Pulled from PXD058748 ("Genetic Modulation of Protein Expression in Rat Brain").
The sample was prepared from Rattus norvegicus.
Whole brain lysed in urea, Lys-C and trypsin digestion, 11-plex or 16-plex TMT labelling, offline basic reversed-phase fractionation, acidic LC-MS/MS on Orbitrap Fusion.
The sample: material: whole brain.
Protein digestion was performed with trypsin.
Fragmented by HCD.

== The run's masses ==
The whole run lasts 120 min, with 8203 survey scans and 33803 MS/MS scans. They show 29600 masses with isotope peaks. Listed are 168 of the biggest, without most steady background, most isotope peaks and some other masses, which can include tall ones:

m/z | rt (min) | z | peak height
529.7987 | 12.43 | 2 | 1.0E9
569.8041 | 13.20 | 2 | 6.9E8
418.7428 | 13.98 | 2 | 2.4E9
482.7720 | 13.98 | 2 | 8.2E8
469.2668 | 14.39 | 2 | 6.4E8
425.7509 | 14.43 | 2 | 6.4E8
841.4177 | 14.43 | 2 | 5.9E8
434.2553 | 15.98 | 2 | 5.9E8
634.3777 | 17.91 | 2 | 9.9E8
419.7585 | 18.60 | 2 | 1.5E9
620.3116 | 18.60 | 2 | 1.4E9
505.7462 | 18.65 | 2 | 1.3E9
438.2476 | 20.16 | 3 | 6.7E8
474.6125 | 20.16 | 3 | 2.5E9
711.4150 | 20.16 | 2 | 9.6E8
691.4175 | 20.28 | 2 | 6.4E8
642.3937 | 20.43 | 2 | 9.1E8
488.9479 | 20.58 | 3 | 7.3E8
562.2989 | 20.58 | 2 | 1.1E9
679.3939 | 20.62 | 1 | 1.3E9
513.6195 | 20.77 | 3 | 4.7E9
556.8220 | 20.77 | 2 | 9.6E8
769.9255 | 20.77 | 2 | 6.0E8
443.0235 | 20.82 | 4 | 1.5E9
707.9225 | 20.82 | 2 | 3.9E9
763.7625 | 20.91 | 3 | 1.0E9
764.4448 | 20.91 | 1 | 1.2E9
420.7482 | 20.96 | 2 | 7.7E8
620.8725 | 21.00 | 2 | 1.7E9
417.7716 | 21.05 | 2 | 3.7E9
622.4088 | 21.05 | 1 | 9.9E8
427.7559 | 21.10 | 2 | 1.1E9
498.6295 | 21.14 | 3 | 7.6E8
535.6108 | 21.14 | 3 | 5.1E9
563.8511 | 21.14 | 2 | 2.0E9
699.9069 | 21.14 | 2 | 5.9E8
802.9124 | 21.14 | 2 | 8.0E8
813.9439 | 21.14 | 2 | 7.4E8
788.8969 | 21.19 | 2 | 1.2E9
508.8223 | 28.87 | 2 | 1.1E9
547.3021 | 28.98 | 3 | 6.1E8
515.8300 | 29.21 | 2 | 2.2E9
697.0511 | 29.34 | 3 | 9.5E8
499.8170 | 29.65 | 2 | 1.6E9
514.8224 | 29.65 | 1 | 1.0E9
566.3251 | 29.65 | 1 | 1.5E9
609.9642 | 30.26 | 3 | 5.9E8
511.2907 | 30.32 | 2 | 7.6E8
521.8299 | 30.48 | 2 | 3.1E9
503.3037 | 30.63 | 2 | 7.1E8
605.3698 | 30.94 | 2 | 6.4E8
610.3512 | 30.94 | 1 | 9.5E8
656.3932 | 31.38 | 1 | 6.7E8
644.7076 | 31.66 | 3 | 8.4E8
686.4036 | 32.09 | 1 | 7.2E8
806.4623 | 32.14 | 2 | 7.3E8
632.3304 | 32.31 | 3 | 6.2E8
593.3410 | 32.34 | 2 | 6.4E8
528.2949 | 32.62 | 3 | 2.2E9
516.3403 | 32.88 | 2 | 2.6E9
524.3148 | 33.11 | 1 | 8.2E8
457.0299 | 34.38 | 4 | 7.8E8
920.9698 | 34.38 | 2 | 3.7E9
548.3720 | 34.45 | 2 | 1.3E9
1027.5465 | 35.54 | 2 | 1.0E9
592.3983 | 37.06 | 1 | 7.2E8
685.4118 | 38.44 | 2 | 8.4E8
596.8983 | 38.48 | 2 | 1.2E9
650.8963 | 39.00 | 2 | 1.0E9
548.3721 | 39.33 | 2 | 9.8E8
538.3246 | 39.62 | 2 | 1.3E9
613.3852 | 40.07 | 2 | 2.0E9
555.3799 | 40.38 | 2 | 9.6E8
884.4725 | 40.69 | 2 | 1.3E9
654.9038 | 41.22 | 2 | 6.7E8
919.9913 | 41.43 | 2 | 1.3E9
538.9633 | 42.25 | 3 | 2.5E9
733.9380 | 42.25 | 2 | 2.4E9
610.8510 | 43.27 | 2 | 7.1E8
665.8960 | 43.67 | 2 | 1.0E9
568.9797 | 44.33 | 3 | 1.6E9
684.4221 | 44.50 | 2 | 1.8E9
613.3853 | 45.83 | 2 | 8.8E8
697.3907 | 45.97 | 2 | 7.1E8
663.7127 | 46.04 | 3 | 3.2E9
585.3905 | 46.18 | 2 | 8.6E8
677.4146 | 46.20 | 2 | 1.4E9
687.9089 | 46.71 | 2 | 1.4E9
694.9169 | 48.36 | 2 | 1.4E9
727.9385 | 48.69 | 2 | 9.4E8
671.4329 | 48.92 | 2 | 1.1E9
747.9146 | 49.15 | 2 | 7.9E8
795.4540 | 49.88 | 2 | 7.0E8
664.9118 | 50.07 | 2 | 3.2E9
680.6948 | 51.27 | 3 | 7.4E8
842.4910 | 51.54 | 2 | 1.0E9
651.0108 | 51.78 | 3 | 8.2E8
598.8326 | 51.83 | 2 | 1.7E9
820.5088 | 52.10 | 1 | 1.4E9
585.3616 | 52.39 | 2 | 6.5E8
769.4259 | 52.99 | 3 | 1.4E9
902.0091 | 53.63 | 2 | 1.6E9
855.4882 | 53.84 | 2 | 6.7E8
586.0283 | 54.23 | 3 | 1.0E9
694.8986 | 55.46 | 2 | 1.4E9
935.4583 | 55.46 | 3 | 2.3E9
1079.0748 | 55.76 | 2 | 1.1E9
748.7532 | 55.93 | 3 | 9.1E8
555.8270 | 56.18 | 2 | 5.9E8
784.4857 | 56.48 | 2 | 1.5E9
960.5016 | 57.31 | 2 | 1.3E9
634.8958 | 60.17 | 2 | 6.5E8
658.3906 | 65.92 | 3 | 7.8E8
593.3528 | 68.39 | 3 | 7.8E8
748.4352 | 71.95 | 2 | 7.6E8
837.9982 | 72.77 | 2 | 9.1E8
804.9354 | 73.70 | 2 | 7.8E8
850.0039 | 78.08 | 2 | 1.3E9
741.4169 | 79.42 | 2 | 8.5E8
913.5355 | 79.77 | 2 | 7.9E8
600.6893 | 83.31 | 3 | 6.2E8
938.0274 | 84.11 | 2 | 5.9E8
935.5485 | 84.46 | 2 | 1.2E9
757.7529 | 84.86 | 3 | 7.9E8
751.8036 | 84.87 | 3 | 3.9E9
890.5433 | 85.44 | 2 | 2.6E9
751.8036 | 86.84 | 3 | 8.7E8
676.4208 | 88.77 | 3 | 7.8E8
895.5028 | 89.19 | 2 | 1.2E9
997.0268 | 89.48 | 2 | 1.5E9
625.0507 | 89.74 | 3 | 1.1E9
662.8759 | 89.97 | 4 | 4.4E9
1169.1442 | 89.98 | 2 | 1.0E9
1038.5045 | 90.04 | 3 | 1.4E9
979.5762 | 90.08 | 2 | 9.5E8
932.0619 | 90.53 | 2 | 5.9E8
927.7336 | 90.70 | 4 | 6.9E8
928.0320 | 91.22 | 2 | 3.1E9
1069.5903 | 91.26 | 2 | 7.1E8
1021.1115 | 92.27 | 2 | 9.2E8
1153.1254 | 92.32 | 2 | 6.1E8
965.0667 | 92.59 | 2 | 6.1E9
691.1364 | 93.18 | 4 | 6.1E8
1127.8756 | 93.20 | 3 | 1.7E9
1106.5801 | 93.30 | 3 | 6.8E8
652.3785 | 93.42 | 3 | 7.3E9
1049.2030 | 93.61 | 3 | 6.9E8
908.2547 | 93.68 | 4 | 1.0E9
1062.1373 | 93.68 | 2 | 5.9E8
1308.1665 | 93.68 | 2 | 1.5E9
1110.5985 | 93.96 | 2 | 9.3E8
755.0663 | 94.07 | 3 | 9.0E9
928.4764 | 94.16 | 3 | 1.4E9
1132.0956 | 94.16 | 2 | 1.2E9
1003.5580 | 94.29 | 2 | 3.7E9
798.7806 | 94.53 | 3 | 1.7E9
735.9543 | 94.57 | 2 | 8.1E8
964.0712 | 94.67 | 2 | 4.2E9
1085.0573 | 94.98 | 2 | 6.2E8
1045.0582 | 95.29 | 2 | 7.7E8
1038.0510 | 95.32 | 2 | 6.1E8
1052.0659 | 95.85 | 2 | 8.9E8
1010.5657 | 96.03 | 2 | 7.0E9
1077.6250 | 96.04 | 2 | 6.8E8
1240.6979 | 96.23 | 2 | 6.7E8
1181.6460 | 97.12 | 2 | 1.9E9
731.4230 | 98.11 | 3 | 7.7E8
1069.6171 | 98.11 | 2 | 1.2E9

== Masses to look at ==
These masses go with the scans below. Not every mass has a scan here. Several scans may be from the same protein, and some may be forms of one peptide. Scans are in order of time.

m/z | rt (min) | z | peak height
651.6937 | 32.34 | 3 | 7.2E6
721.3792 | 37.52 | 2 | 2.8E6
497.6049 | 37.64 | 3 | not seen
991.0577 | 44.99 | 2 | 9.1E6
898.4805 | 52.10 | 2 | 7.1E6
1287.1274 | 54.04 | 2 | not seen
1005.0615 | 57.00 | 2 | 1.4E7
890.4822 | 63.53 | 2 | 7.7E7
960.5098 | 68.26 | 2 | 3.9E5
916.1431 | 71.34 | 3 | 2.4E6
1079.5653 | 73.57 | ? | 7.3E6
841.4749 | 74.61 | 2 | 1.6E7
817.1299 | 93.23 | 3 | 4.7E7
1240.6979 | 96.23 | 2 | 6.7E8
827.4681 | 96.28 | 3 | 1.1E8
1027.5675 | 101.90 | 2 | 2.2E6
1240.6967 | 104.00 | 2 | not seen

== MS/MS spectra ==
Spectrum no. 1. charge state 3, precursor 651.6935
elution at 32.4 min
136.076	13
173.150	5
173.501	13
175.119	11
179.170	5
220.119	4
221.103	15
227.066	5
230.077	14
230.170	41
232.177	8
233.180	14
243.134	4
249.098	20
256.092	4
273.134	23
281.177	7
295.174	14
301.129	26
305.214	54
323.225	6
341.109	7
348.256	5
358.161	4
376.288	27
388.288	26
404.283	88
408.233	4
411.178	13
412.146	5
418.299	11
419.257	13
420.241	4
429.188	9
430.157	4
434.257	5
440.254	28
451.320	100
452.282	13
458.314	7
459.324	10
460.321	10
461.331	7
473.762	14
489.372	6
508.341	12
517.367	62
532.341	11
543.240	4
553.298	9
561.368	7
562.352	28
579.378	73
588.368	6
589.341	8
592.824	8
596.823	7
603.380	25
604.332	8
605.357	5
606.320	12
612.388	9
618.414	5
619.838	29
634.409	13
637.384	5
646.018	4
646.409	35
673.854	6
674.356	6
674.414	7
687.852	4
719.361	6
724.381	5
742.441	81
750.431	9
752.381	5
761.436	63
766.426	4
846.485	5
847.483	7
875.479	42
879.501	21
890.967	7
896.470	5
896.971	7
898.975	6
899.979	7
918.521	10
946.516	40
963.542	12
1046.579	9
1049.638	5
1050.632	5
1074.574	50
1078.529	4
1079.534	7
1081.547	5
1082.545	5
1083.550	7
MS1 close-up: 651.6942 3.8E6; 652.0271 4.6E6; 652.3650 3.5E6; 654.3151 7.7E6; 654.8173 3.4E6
Peak identities: y1 = 451.32, y2 = 579.38, y3 = 742.44, y4 = 879.50, y4++ = 440.25, y7++ = 596.82, b1 = 404.28, b2 = 517.37, b3 = 646.41, b4 = 761.44, b5 = 875.48, b6 = 946.52, b7 = 1074.57, b8++ = 606.32, b9++ = 687.85, y2-H2O = 561.37, y2-NH3 = 562.35, a1 = 376.29, a2 = 489.37, a3 = 618.41, a5 = 847.48, a6 = 918.52, a7 = 1046.58, prec-NH3+++ = 646.02, internal-DN = 230.08, internal-IE = 243.13, internal-HY-CO = 273.13, internal-HY = 301.13, internal-IED = 358.16, internal-QHY = 429.19, internal-EDNA = 430.16, imm. Y = 136.08, tag ion = 305.21
Rank 1: [+304.2071]-VIEDNAQHYQK[+304.2071] - high, 99%

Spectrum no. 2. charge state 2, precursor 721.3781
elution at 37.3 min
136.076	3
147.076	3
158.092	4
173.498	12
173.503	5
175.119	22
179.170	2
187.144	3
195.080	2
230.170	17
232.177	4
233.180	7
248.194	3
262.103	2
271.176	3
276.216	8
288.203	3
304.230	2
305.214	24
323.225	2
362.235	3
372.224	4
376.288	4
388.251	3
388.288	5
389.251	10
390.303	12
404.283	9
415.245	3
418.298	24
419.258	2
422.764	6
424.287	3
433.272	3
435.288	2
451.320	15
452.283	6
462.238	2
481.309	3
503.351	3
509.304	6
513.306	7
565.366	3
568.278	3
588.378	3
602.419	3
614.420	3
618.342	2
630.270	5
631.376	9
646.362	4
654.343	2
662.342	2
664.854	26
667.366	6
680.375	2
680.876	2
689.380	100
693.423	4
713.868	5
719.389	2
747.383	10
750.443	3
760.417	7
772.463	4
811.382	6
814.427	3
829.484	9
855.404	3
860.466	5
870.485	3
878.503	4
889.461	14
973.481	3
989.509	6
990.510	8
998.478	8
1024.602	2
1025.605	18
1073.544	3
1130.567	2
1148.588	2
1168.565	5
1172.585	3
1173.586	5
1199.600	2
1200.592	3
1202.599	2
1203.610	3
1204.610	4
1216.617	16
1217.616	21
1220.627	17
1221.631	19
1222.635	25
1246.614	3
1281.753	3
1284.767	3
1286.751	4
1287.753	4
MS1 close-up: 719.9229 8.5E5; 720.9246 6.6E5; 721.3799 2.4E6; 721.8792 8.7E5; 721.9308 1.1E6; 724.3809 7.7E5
Peak identities: y1 = 175.12, y2 = 288.20, y3 = 389.25, y5 = 631.38, y6 = 760.42, y7 = 889.46, y8 = 990.51, b4 = 811.38, y1-NH3 = 158.09, y2-NH3 = 271.18, y3-NH3 = 372.22, y8-NH3 = 973.48, b3-CH4SO = 618.34, b4-CH4SO = 747.38, b5-CH4SO = 860.47, b6-CH4SO = 989.51, a3 = 654.34, prec-CH4SO++ = 689.38, tag ion = 305.21
Rank 1: [+304.2071]-M[+15.9949]TEELETLR - fairly high, 90%

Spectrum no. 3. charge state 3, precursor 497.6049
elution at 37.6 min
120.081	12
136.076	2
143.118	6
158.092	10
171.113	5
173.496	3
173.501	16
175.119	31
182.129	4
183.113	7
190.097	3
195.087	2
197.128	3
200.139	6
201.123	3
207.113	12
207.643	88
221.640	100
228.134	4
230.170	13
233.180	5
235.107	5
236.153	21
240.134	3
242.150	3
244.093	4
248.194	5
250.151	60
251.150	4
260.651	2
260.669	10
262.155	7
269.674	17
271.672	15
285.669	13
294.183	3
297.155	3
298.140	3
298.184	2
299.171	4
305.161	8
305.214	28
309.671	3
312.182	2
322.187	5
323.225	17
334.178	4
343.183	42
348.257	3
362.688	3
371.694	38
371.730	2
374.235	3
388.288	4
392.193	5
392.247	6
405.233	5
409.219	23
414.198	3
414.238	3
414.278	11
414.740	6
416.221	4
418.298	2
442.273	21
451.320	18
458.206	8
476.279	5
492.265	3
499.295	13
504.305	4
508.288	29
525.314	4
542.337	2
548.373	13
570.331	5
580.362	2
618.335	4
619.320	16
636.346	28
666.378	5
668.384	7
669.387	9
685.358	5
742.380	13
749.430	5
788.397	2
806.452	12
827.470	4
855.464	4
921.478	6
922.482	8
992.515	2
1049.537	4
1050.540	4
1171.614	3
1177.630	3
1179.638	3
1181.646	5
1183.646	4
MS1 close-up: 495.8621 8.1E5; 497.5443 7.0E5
Peak identities: y1 = 175.12, y2 = 322.19, y3 = 409.22, y4 = 508.29, y5 = 636.35, y6 = 749.43, y7 = 806.45, y8 = 921.48, y9 = 992.52, y10 = 1049.54, b1 = 442.27, b1++ = 221.64, b2 = 499.30, b2++ = 250.15, b3 = 570.33, b3++ = 285.67, b4 = 685.36, b4++ = 343.18, b5 = 742.38, b5++ = 371.69, b6 = 855.46, b7++ = 492.27, y1-NH3 = 158.09, y2-NH3 = 305.16, y3-NH3 = 392.19, y5-H2O = 618.34, y5-NH3 = 619.32, y5-H2O++ = 309.67, b4-H2O++ = 334.18, b5-H2O++ = 362.69, a1 = 414.28, a3 = 542.34, a6 = 827.47, internal-GL-CO = 143.12, internal-GL = 171.11, internal-QV-CO = 200.14, internal-SF-CO = 207.11, internal-QV = 228.13, internal-SF = 235.11, internal-LQ = 242.15, internal-GAD = 244.09, internal-GLQ = 299.17, internal-DGLQ = 414.20, imm. F = 120.08, tag ion = 305.21, y10 iso1 = 1050.54
Rank 1: [+304.2071]-HGADGLQVSFR - high, 99%

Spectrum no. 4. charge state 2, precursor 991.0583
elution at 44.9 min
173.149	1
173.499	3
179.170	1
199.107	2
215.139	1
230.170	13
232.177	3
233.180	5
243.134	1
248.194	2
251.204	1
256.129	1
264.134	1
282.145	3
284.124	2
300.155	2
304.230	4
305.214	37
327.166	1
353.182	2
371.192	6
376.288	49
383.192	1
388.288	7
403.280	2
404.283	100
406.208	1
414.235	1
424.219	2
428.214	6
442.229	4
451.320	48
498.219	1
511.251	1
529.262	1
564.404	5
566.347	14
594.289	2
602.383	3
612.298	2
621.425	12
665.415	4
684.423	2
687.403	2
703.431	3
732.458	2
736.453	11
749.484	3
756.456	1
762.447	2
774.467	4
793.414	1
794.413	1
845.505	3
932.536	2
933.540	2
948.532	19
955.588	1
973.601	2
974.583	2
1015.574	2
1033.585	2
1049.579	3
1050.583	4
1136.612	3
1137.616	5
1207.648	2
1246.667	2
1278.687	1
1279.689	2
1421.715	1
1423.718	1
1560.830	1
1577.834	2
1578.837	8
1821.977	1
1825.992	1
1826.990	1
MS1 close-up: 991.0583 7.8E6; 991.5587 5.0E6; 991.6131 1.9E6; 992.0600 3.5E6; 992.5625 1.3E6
Peak identities: y1 = 451.32, y2 = 566.35, y3 = 665.42, y4 = 736.45, y6 = 948.53, y7 = 1049.58, y8 = 1136.61, y9 = 1207.65, y10 = 1278.69, y13 = 1577.83, b1 = 404.28, b3 = 602.38, b4 = 703.43, b5 = 774.47, b6 = 845.51, b7 = 932.54, b8 = 1033.59, b5-H2O = 756.46, b8-H2O = 1015.57, a1 = 376.29, internal-PT = 199.11, internal-PTT-H2O = 282.15, internal-PDA = 284.12, internal-PTT = 300.16, internal-PTTA = 371.19, internal-PDAV = 383.19, internal-PTTAA = 442.23, internal-PDAVD = 498.22, internal-PTTAAS = 529.26, tag ion = 305.21, b7 iso1 = 933.54, y10 iso1 = 1279.69
Rank 1: [+304.2071]-VPTTAASTPDAVDK[+304.2071] - high, 99%

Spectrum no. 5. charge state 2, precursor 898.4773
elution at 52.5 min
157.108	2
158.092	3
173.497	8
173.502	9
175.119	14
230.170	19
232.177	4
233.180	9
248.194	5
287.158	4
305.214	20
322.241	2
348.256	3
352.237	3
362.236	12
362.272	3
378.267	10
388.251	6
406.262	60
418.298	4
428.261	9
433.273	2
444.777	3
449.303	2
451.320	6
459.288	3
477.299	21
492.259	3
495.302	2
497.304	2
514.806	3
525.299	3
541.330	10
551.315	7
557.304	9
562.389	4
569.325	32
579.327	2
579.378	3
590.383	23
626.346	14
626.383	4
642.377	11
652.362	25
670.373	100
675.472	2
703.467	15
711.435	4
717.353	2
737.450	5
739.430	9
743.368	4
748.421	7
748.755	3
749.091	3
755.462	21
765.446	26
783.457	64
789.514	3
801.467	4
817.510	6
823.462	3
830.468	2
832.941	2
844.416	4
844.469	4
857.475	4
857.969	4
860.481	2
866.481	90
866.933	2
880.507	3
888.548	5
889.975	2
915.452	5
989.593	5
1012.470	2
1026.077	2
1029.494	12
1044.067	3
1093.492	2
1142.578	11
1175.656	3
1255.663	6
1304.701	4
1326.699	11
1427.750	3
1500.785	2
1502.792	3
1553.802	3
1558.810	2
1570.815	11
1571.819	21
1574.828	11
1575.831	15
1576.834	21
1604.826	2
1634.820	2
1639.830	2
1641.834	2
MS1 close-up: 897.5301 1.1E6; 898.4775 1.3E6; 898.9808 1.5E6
Peak identities: y1 = 175.12, y4 = 492.26, y10 = 1093.49, b1 = 406.26, b2 = 477.30, b3 = 590.38, b4 = 703.47, b5 = 817.51, b6 = 888.55, b7 = 989.59, b9 = 1175.66, b10 = 1304.70, y1-H2O = 157.11, y1-NH3 = 158.09, y4-CH4SO = 428.26, y5-CH4SO = 557.30, y7-CH4SO = 743.37, y8-CH4SO = 844.42, y9-CH4SO = 915.45, y10-CH4SO = 1029.49, y11-CH4SO = 1142.58, y12-CH4SO = 1255.66, y13-CH4SO = 1326.70, b2-H2O = 459.29, b13-NH3 = 1604.83, a1 = 378.27, a2 = 449.30, a3 = 562.39, a4 = 675.47, a5 = 789.51, prec-CH4SO++ = 866.48, prec-NH3++ = 889.98, tag ion = 305.21
Rank 1: [+304.2071]-TALINATGEEVAM[+15.9949]R - high, 99%

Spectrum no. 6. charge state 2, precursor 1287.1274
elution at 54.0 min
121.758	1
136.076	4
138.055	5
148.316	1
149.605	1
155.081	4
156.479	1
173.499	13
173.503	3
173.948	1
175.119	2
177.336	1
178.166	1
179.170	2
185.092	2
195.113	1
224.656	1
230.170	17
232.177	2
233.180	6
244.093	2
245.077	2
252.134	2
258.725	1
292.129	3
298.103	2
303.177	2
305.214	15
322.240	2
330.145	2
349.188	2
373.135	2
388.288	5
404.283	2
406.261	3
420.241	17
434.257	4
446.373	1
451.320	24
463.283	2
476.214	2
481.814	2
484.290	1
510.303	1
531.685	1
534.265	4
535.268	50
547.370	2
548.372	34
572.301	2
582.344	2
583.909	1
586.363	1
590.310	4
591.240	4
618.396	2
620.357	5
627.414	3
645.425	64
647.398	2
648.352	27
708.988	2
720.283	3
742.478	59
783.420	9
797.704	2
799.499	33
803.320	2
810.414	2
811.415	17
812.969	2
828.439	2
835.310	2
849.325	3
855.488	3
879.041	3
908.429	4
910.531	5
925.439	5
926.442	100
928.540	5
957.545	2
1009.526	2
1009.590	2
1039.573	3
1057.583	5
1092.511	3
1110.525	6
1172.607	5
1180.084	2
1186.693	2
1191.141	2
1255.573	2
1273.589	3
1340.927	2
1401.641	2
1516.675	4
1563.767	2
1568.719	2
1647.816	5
Peak identities: y1 = 451.32, y2 = 548.37, y3 = 645.43, y4 = 742.48, y5 = 799.50, y6 = 928.54, y7 = 1057.58, y8 = 1172.61, y12 = 1647.82, b1 = 420.24, b2 = 535.27, b3 = 648.35, b4 = 811.42, b5 = 926.44, b7 = 1110.53, b8 = 1273.59, b9 = 1401.64, b10 = 1516.68, y3-H2O = 627.41, y6-H2O = 910.53, y7-H2O = 1039.57, b5-H2O = 908.43, b7-H2O = 1092.51, b8-H2O = 1255.57, a3 = 620.36, a4 = 783.42, internal-GP = 155.08, internal-PS = 185.09, internal-PP = 195.11, internal-QD = 244.09, internal-DE = 245.08, internal-GPP = 252.13, internal-YQ = 292.13, internal-GPPP = 349.19, internal-QDE = 373.14, internal-PSYQ = 476.21, internal-PSYQD = 591.24, internal-PSYQDE = 720.28, imm. Y = 136.08, tag ion = 305.21
Rank 1: [+304.2071]-DDLYDPSYQDEEGPPPK[+304.2071] - high, 99%

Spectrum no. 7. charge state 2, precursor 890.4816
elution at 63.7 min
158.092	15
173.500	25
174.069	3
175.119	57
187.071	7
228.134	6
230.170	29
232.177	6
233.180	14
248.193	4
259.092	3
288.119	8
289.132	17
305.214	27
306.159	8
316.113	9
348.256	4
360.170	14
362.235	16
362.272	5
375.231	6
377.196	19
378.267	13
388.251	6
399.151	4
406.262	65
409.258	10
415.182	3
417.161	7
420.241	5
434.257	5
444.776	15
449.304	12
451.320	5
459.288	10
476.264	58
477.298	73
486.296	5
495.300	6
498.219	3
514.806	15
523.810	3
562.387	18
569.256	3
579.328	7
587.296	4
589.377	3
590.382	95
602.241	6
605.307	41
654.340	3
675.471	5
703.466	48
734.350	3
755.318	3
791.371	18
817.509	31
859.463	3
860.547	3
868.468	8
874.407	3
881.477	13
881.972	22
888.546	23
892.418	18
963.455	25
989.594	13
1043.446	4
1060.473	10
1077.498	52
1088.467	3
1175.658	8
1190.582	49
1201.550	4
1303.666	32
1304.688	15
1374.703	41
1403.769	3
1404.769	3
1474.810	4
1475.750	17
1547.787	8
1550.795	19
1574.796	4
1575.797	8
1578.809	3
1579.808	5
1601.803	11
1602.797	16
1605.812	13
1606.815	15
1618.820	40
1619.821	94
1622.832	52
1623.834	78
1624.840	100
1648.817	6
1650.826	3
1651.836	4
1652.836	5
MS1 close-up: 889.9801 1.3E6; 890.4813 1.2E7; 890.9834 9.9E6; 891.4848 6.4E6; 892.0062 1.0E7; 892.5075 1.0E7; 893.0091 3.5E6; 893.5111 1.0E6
Against scan 5, the neutral mass is about 15.99 Da lighter. The peaks in common include that scan's b3, b4, b5, b6, b7, b9, b10 and y1. Moved by the same mass: that scan's y4 to 476.26, y10 to 1077.50.
Peak identities: y1 = 175.12, y2 = 306.16, y3 = 377.20, y4 = 476.26, y5 = 605.31, y6 = 734.35, y7 = 791.37, y8 = 892.42, y9 = 963.46, y10 = 1077.50, y11 = 1190.58, y12 = 1303.67, y13 = 1374.70, b1 = 406.26, b2 = 477.30, b3 = 590.38, b4 = 703.47, b5 = 817.51, b6 = 888.55, b7 = 989.59, b9 = 1175.66, b10 = 1304.69, b11 = 1403.77, b12 = 1474.81, y1-NH3 = 158.09, y2-NH3 = 289.13, y3-NH3 = 360.17, y5-H2O = 587.30, y8-H2O = 874.41, y10-NH3 = 1060.47, b2-H2O = 459.29, a1 = 378.27, a2 = 449.30, a3 = 562.39, a4 = 675.47, a6 = 860.55, prec-H2O++ = 881.48, prec-NH3++ = 881.97, internal-GE = 187.07, internal-IN = 228.13, internal-EE = 259.09, internal-TGE = 288.12, internal-GEE = 316.11, internal-GEEV = 415.18, internal-TGEE = 417.16, tag ion = 305.21, b11 iso1 = 1404.77
Rank 1: [+304.2071]-TALINATGEEVAMR - high, 99%

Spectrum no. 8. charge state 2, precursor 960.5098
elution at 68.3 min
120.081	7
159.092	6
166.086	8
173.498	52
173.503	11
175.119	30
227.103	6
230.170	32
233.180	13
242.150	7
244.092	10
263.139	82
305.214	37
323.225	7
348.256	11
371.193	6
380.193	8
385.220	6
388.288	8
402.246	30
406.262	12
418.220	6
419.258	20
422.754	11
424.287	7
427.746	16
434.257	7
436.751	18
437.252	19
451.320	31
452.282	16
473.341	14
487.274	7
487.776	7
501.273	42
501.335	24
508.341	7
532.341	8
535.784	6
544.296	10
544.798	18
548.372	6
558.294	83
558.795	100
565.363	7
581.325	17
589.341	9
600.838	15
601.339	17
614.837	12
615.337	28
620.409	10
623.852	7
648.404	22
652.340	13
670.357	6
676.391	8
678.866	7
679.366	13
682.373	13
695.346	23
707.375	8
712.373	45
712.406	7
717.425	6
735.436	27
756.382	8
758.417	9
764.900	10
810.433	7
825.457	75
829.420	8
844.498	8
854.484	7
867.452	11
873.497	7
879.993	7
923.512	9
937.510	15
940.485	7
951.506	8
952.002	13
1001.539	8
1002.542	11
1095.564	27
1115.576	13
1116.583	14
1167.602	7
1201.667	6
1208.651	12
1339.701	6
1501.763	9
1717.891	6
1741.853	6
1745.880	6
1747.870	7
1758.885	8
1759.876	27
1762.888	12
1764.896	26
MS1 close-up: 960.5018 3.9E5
Peak identities: y1 = 175.12, y7 = 712.37, y8 = 825.46, y9 = 940.49, y11 = 1167.60, y13 = 1339.70, y13++ = 670.36, b1 = 452.28, b2 = 581.33, b3 = 682.37, b5 = 867.45, b7 = 1095.56, b8 = 1208.65, y7-NH3 = 695.35, a1 = 424.29, prec-H2O++ = 951.51, prec-NH3++ = 952.00, internal-PPAN = 380.19, imm. F = 120.08, tag ion = 305.21
Rank 1: [+304.2071]-FETANLDIPPANASR - high, 99%

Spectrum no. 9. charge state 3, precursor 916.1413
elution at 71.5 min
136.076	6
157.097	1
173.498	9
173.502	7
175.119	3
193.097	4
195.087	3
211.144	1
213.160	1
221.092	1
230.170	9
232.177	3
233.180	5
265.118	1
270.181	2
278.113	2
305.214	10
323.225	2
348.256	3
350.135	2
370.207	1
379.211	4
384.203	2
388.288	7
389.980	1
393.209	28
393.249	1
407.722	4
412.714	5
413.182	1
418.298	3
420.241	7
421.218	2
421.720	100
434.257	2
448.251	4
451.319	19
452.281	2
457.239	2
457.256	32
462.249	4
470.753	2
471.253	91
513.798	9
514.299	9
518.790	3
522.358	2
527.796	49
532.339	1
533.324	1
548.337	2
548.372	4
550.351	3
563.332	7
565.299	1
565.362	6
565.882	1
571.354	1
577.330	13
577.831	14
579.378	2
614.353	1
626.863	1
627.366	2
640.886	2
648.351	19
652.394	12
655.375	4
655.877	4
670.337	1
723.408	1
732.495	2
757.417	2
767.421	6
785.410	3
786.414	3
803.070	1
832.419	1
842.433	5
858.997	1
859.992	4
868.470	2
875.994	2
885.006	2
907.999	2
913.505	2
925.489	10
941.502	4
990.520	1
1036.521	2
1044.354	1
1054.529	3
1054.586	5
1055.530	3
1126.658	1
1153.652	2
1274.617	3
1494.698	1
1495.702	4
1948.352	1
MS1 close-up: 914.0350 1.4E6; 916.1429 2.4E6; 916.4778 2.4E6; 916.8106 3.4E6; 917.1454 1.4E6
Peak identities: y1 = 451.32, y2 = 565.36, y3 = 652.39, y4 = 767.42, y5 = 868.47, y6 = 925.49, y7 = 1054.53, y9 = 1274.62, y11 = 1494.70, b1 = 420.24, b2 = 533.32, b3 = 648.35, b4 = 785.41, b4++ = 393.21, b5 = 842.43, b5++ = 421.72, b6 = 941.50, b6++ = 471.25, b7 = 1054.59, b7++ = 527.80, b8 = 1153.65, b8++ = 577.33, b9++ = 626.86, b10++ = 655.38, y2-NH3 = 548.34, y7-H2O = 1036.52, b4-H2O++ = 384.20, b5-H2O++ = 412.71, b6-H2O++ = 462.25, b7-H2O++ = 518.79, a4 = 757.42, a6 = 913.51, internal-GV = 157.10, internal-GY-CO = 193.10, internal-HG = 195.09, internal-VL = 213.16, internal-GY = 221.09, internal-GVL = 270.18, internal-GYG = 278.11, internal-GYE = 350.14, imm. Y = 136.08, tag ion = 305.21, b8++ iso1 = 577.83, b9++ iso1 = 627.37, b10++ iso1 = 655.88, y7 iso1 = 1055.53
Rank 1: [+304.2071]-DLDHGVLVVGYGYEGTDSNK[+304.2071] - high, 99%

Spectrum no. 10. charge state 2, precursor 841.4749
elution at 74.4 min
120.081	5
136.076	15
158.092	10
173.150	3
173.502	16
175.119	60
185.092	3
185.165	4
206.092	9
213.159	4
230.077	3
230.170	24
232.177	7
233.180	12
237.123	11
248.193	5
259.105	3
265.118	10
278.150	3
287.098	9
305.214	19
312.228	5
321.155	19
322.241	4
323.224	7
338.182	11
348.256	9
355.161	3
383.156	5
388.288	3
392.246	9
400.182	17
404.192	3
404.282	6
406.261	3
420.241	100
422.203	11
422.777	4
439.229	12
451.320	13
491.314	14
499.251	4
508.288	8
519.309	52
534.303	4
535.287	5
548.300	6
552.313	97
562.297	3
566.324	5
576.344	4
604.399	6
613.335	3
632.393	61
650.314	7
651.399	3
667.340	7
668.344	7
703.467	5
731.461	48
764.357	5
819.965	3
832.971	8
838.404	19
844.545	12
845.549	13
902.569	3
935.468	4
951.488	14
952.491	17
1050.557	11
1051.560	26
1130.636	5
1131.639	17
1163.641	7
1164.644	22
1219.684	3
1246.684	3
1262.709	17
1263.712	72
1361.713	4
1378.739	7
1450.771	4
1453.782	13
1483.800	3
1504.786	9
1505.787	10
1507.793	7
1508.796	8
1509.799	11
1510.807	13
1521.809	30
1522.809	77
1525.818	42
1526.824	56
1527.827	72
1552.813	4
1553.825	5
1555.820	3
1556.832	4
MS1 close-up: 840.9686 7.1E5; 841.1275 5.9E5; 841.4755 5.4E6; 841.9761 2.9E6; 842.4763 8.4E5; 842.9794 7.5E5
Peak identities: y1 = 175.12, y2 = 338.18, y3 = 439.23, y4 = 552.31, y5 = 667.34, y7 = 838.40, y8 = 951.49, y9 = 1050.56, y10 = 1163.64, y11 = 1262.71, b1 = 420.24, b2 = 519.31, b3 = 632.39, b4 = 731.46, b5 = 844.55, b8 = 1130.64, y1-NH3 = 158.09, y2-NH3 = 321.16, y3-NH3 = 422.20, y4-H2O = 534.30, y4-NH3 = 535.29, y5-NH3 = 650.31, y6-NH3 = 764.36, a1 = 392.25, a2 = 491.31, a3 = 604.40, a4 = 703.47, internal-VI-CO = 185.17, internal-VI = 213.16, internal-ND = 230.08, internal-TY-CO = 237.12, internal-TY = 265.12, internal-GND = 287.10, internal-VIV = 312.23, internal-IGND = 400.18, imm. Y = 136.08, tag ion = 305.21, b5 iso1 = 845.55
Rank 1: [+304.2071]-DVIVIGNDITYR - high, 99%

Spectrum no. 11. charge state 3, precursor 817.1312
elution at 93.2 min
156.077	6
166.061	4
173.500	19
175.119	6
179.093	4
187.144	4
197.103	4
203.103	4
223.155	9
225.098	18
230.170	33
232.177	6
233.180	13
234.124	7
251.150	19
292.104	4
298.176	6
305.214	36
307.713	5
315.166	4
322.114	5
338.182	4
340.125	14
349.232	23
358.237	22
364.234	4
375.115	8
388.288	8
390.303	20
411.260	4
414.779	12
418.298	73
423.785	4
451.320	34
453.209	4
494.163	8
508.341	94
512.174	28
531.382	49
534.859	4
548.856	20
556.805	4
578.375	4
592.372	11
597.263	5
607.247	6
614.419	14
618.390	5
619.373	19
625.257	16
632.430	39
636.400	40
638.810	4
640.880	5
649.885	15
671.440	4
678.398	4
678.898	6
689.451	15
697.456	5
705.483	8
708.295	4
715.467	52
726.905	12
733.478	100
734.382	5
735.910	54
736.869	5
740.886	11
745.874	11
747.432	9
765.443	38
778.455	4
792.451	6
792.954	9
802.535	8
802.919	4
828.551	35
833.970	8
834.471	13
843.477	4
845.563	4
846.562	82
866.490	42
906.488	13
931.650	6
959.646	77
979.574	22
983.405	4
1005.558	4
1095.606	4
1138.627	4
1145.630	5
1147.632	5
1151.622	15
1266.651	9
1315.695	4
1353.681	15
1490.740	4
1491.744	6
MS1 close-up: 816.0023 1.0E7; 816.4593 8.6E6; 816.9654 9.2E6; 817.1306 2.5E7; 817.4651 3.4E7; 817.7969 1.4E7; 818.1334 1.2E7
Peak identities: y1 = 451.32, y2 = 508.34, y3 = 636.40, y4 = 765.44, y5 = 866.49, y6 = 979.57, y8 = 1151.62, y9 = 1266.65, y10 = 1353.68, y11 = 1490.74, y11++ = 745.87, b1 = 418.30, b2 = 531.38, b3 = 632.43, b4 = 733.48, b5 = 846.56, b6 = 959.65, b7++ = 548.86, b8++ = 592.37, b9++ = 649.89, b10++ = 678.40, b11++ = 735.91, b12++ = 792.45, y3-H2O = 618.39, y3-NH3 = 619.37, y4-H2O = 747.43, y11-H2O++ = 736.87, b3-H2O = 614.42, b4-H2O = 715.47, b5-H2O = 828.55, b9-H2O++ = 640.88, b11-H2O++ = 726.91, b13-H2O++ = 833.97, a1 = 390.30, a4 = 705.48, a6 = 931.65, internal-HS-CO = 197.10, internal-TT = 203.10, internal-LH-CO = 223.16, internal-HS = 225.10, internal-LH = 251.15, internal-HSD-H2O = 322.11, internal-LHS = 338.18, internal-HSD = 340.13, internal-ILH = 364.23, internal-SDGD = 375.12, internal-LHSD = 453.21, tag ion = 305.21, b10++ iso1 = 678.90, b12++ iso1 = 792.95, b13-H2O++ iso1 = 834.47, y11 iso1 = 1491.74
Rank 1: [+304.2071]-LLTTILHSDGDLTEQGK[+304.2071] - high, 99%

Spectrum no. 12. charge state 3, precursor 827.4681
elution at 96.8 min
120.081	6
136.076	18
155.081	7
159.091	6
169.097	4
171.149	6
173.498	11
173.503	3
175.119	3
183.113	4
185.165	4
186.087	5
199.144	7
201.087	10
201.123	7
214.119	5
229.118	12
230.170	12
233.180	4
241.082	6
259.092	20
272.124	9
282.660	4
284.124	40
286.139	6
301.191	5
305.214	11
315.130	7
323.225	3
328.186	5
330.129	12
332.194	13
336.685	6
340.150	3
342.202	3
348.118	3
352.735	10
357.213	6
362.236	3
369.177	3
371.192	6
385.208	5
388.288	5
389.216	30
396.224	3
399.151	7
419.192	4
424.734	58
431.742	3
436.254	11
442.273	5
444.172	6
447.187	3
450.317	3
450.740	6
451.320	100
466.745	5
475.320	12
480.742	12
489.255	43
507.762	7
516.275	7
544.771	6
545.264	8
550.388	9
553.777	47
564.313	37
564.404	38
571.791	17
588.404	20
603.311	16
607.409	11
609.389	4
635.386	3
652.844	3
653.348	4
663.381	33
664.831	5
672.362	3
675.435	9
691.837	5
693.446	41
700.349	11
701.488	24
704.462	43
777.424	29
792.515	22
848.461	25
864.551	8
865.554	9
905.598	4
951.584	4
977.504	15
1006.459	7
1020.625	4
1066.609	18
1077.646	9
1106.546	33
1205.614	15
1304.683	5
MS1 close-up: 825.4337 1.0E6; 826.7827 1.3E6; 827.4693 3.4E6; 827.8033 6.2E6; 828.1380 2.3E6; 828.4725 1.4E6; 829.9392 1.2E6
Peak identities: y1 = 451.32, y2 = 564.40, y3 = 693.45, y4 = 792.52, y5 = 905.60, y6 = 1020.63, y7 = 1077.65, b1 = 436.25, b2 = 564.31, b3 = 663.38, b4 = 777.42, b5 = 848.46, b6 = 977.50, b7 = 1106.55, b8 = 1205.61, b9 = 1304.68, y3-H2O = 675.44, a3 = 635.39, internal-VGD = 272.12, internal-GDL = 286.14, internal-NAE = 315.13, internal-EVV = 328.19, internal-AEE = 330.13, internal-LVE = 342.20, internal-VVGD = 371.19, internal-VGDL = 385.21, internal-NAEE = 444.17, tag ion = 305.21
Rank 1: [+304.2071]-MQVNAEEVVVGDLVEIK[+304.2071] - high, 99%

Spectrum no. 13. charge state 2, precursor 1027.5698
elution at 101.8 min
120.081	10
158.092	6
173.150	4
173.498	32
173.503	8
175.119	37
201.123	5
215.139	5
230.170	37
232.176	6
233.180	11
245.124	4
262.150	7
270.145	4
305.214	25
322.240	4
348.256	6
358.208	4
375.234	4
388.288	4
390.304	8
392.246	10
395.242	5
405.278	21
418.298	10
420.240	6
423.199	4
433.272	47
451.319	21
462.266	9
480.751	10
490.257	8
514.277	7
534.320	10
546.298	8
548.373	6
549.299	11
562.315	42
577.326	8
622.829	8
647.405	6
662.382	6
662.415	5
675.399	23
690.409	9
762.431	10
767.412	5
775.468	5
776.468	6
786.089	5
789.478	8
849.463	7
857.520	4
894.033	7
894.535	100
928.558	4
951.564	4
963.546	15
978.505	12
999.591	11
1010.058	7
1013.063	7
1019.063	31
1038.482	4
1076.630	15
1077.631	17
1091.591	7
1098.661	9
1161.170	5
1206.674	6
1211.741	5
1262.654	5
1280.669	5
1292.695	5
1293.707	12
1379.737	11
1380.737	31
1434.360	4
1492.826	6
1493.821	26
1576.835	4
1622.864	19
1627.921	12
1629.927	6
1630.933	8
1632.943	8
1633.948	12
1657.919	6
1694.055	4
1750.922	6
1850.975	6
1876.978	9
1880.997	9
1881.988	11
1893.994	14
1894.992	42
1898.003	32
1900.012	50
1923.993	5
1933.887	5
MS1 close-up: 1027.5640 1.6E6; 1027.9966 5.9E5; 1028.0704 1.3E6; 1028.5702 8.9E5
Peak identities: y1 = 175.12, y2 = 262.15, y3 = 375.23, y4 = 462.27, y5 = 549.30, y6 = 662.38, y7 = 775.47, y9 = 963.55, y10 = 1076.63, y12 = 1292.70, y13 = 1379.74, y14 = 1492.83, b1 = 433.27, b2 = 562.32, b3 = 675.40, b4 = 762.43, b5 = 849.46, b6 = 978.51, b7 = 1091.59, y1-NH3 = 158.09, y2-NH3 = 245.12, y3-NH3 = 358.21, a1 = 405.28, a2 = 534.32, a3 = 647.41, prec-NH3++ = 1019.06, tag ion = 305.21, y10 iso1 = 1077.63
Rank 1: [+304.2071]-QELSSELSTLLSSLSR - high, 99%

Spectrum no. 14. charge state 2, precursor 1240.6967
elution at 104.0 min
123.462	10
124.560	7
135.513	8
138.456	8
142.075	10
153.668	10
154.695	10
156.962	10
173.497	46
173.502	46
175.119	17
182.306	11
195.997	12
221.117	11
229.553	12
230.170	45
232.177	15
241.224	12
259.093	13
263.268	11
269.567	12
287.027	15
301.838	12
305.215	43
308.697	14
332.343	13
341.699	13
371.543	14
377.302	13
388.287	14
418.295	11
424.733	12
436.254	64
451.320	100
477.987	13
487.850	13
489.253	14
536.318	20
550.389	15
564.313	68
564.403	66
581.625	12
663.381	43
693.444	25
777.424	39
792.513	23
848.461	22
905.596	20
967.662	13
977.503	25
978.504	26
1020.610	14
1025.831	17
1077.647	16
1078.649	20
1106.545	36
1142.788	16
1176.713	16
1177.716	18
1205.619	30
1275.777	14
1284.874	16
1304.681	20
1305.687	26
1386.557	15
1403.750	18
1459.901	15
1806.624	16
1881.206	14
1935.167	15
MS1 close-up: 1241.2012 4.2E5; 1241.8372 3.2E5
The same neutral mass as scan 12, at another charge, but 7 min later. Shared peaks include that scan's b8, b9, y1, y2, y3, y4, y5 and y7.
Peak identities: y1 = 451.32, y2 = 564.40, y3 = 693.44, y4 = 792.51, y5 = 905.60, y7 = 1077.65, y8 = 1176.71, y9 = 1275.78, b1 = 436.25, b2 = 564.31, b3 = 663.38, b4 = 777.42, b5 = 848.46, b6 = 977.50, b7 = 1106.55, b8 = 1205.62, b9 = 1304.68, b10 = 1403.75, a2 = 536.32, internal-EE = 259.09, tag ion = 305.22, b6 iso1 = 978.50, y7 iso1 = 1078.65, y8 iso1 = 1177.72, b9 iso1 = 1305.69
Rank 1: [+304.2071]-MQVNAEEVVVGDLVEIK[+304.2071] - high, 99%

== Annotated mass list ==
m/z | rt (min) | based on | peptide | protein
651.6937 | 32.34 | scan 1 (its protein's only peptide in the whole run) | [+304.2071]-VIEDNAQHYQK[+304.2071] | Gcc2 (rests on one peptide)
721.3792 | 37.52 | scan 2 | [+304.2071]-M[+15.9949]TEELETLR | Cdc42bpb
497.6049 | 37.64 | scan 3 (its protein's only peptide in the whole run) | [+304.2071]-HGADGLQVSFR | Rnaseh2c (rests on one peptide)
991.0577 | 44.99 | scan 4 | [+304.2071]-VPTTAASTPDAVDK[+304.2071] | App
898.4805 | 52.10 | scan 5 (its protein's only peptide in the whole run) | [+304.2071]-TALINATGEEVAM[+15.9949]R | Lmna (rests on one peptide)
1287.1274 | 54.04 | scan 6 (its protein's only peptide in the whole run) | [+304.2071]-DDLYDPSYQDEEGPPPK[+304.2071] | Scd2 (rests on one peptide)
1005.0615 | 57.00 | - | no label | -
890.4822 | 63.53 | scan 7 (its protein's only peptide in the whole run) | [+304.2071]-TALINATGEEVAMR | Lmna (rests on one peptide)
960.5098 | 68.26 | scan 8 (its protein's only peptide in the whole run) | [+304.2071]-FETANLDIPPANASR | Rbm12 (rests on one peptide)
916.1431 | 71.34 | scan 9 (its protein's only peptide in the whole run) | [+304.2071]-DLDHGVLVVGYGYEGTDSNK[+304.2071] | Ctsl (rests on one peptide)
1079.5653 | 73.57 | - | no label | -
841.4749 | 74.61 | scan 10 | [+304.2071]-DVIVIGNDITYR | Acaca
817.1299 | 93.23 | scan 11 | [+304.2071]-LLTTILHSDGDLTEQGK[+304.2071] | Pds5b
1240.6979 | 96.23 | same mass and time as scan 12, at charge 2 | [+304.2071]-MQVNAEEVVVGDLVEIK[+304.2071] | Atp1a3
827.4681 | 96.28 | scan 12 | [+304.2071]-MQVNAEEVVVGDLVEIK[+304.2071] | Atp1a3
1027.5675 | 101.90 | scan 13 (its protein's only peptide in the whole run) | [+304.2071]-QELSSELSTLLSSLSR | Nup188 (rests on one peptide)
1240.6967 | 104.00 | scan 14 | [+304.2071]-MQVNAEEVVVGDLVEIK[+304.2071] | Atp1a3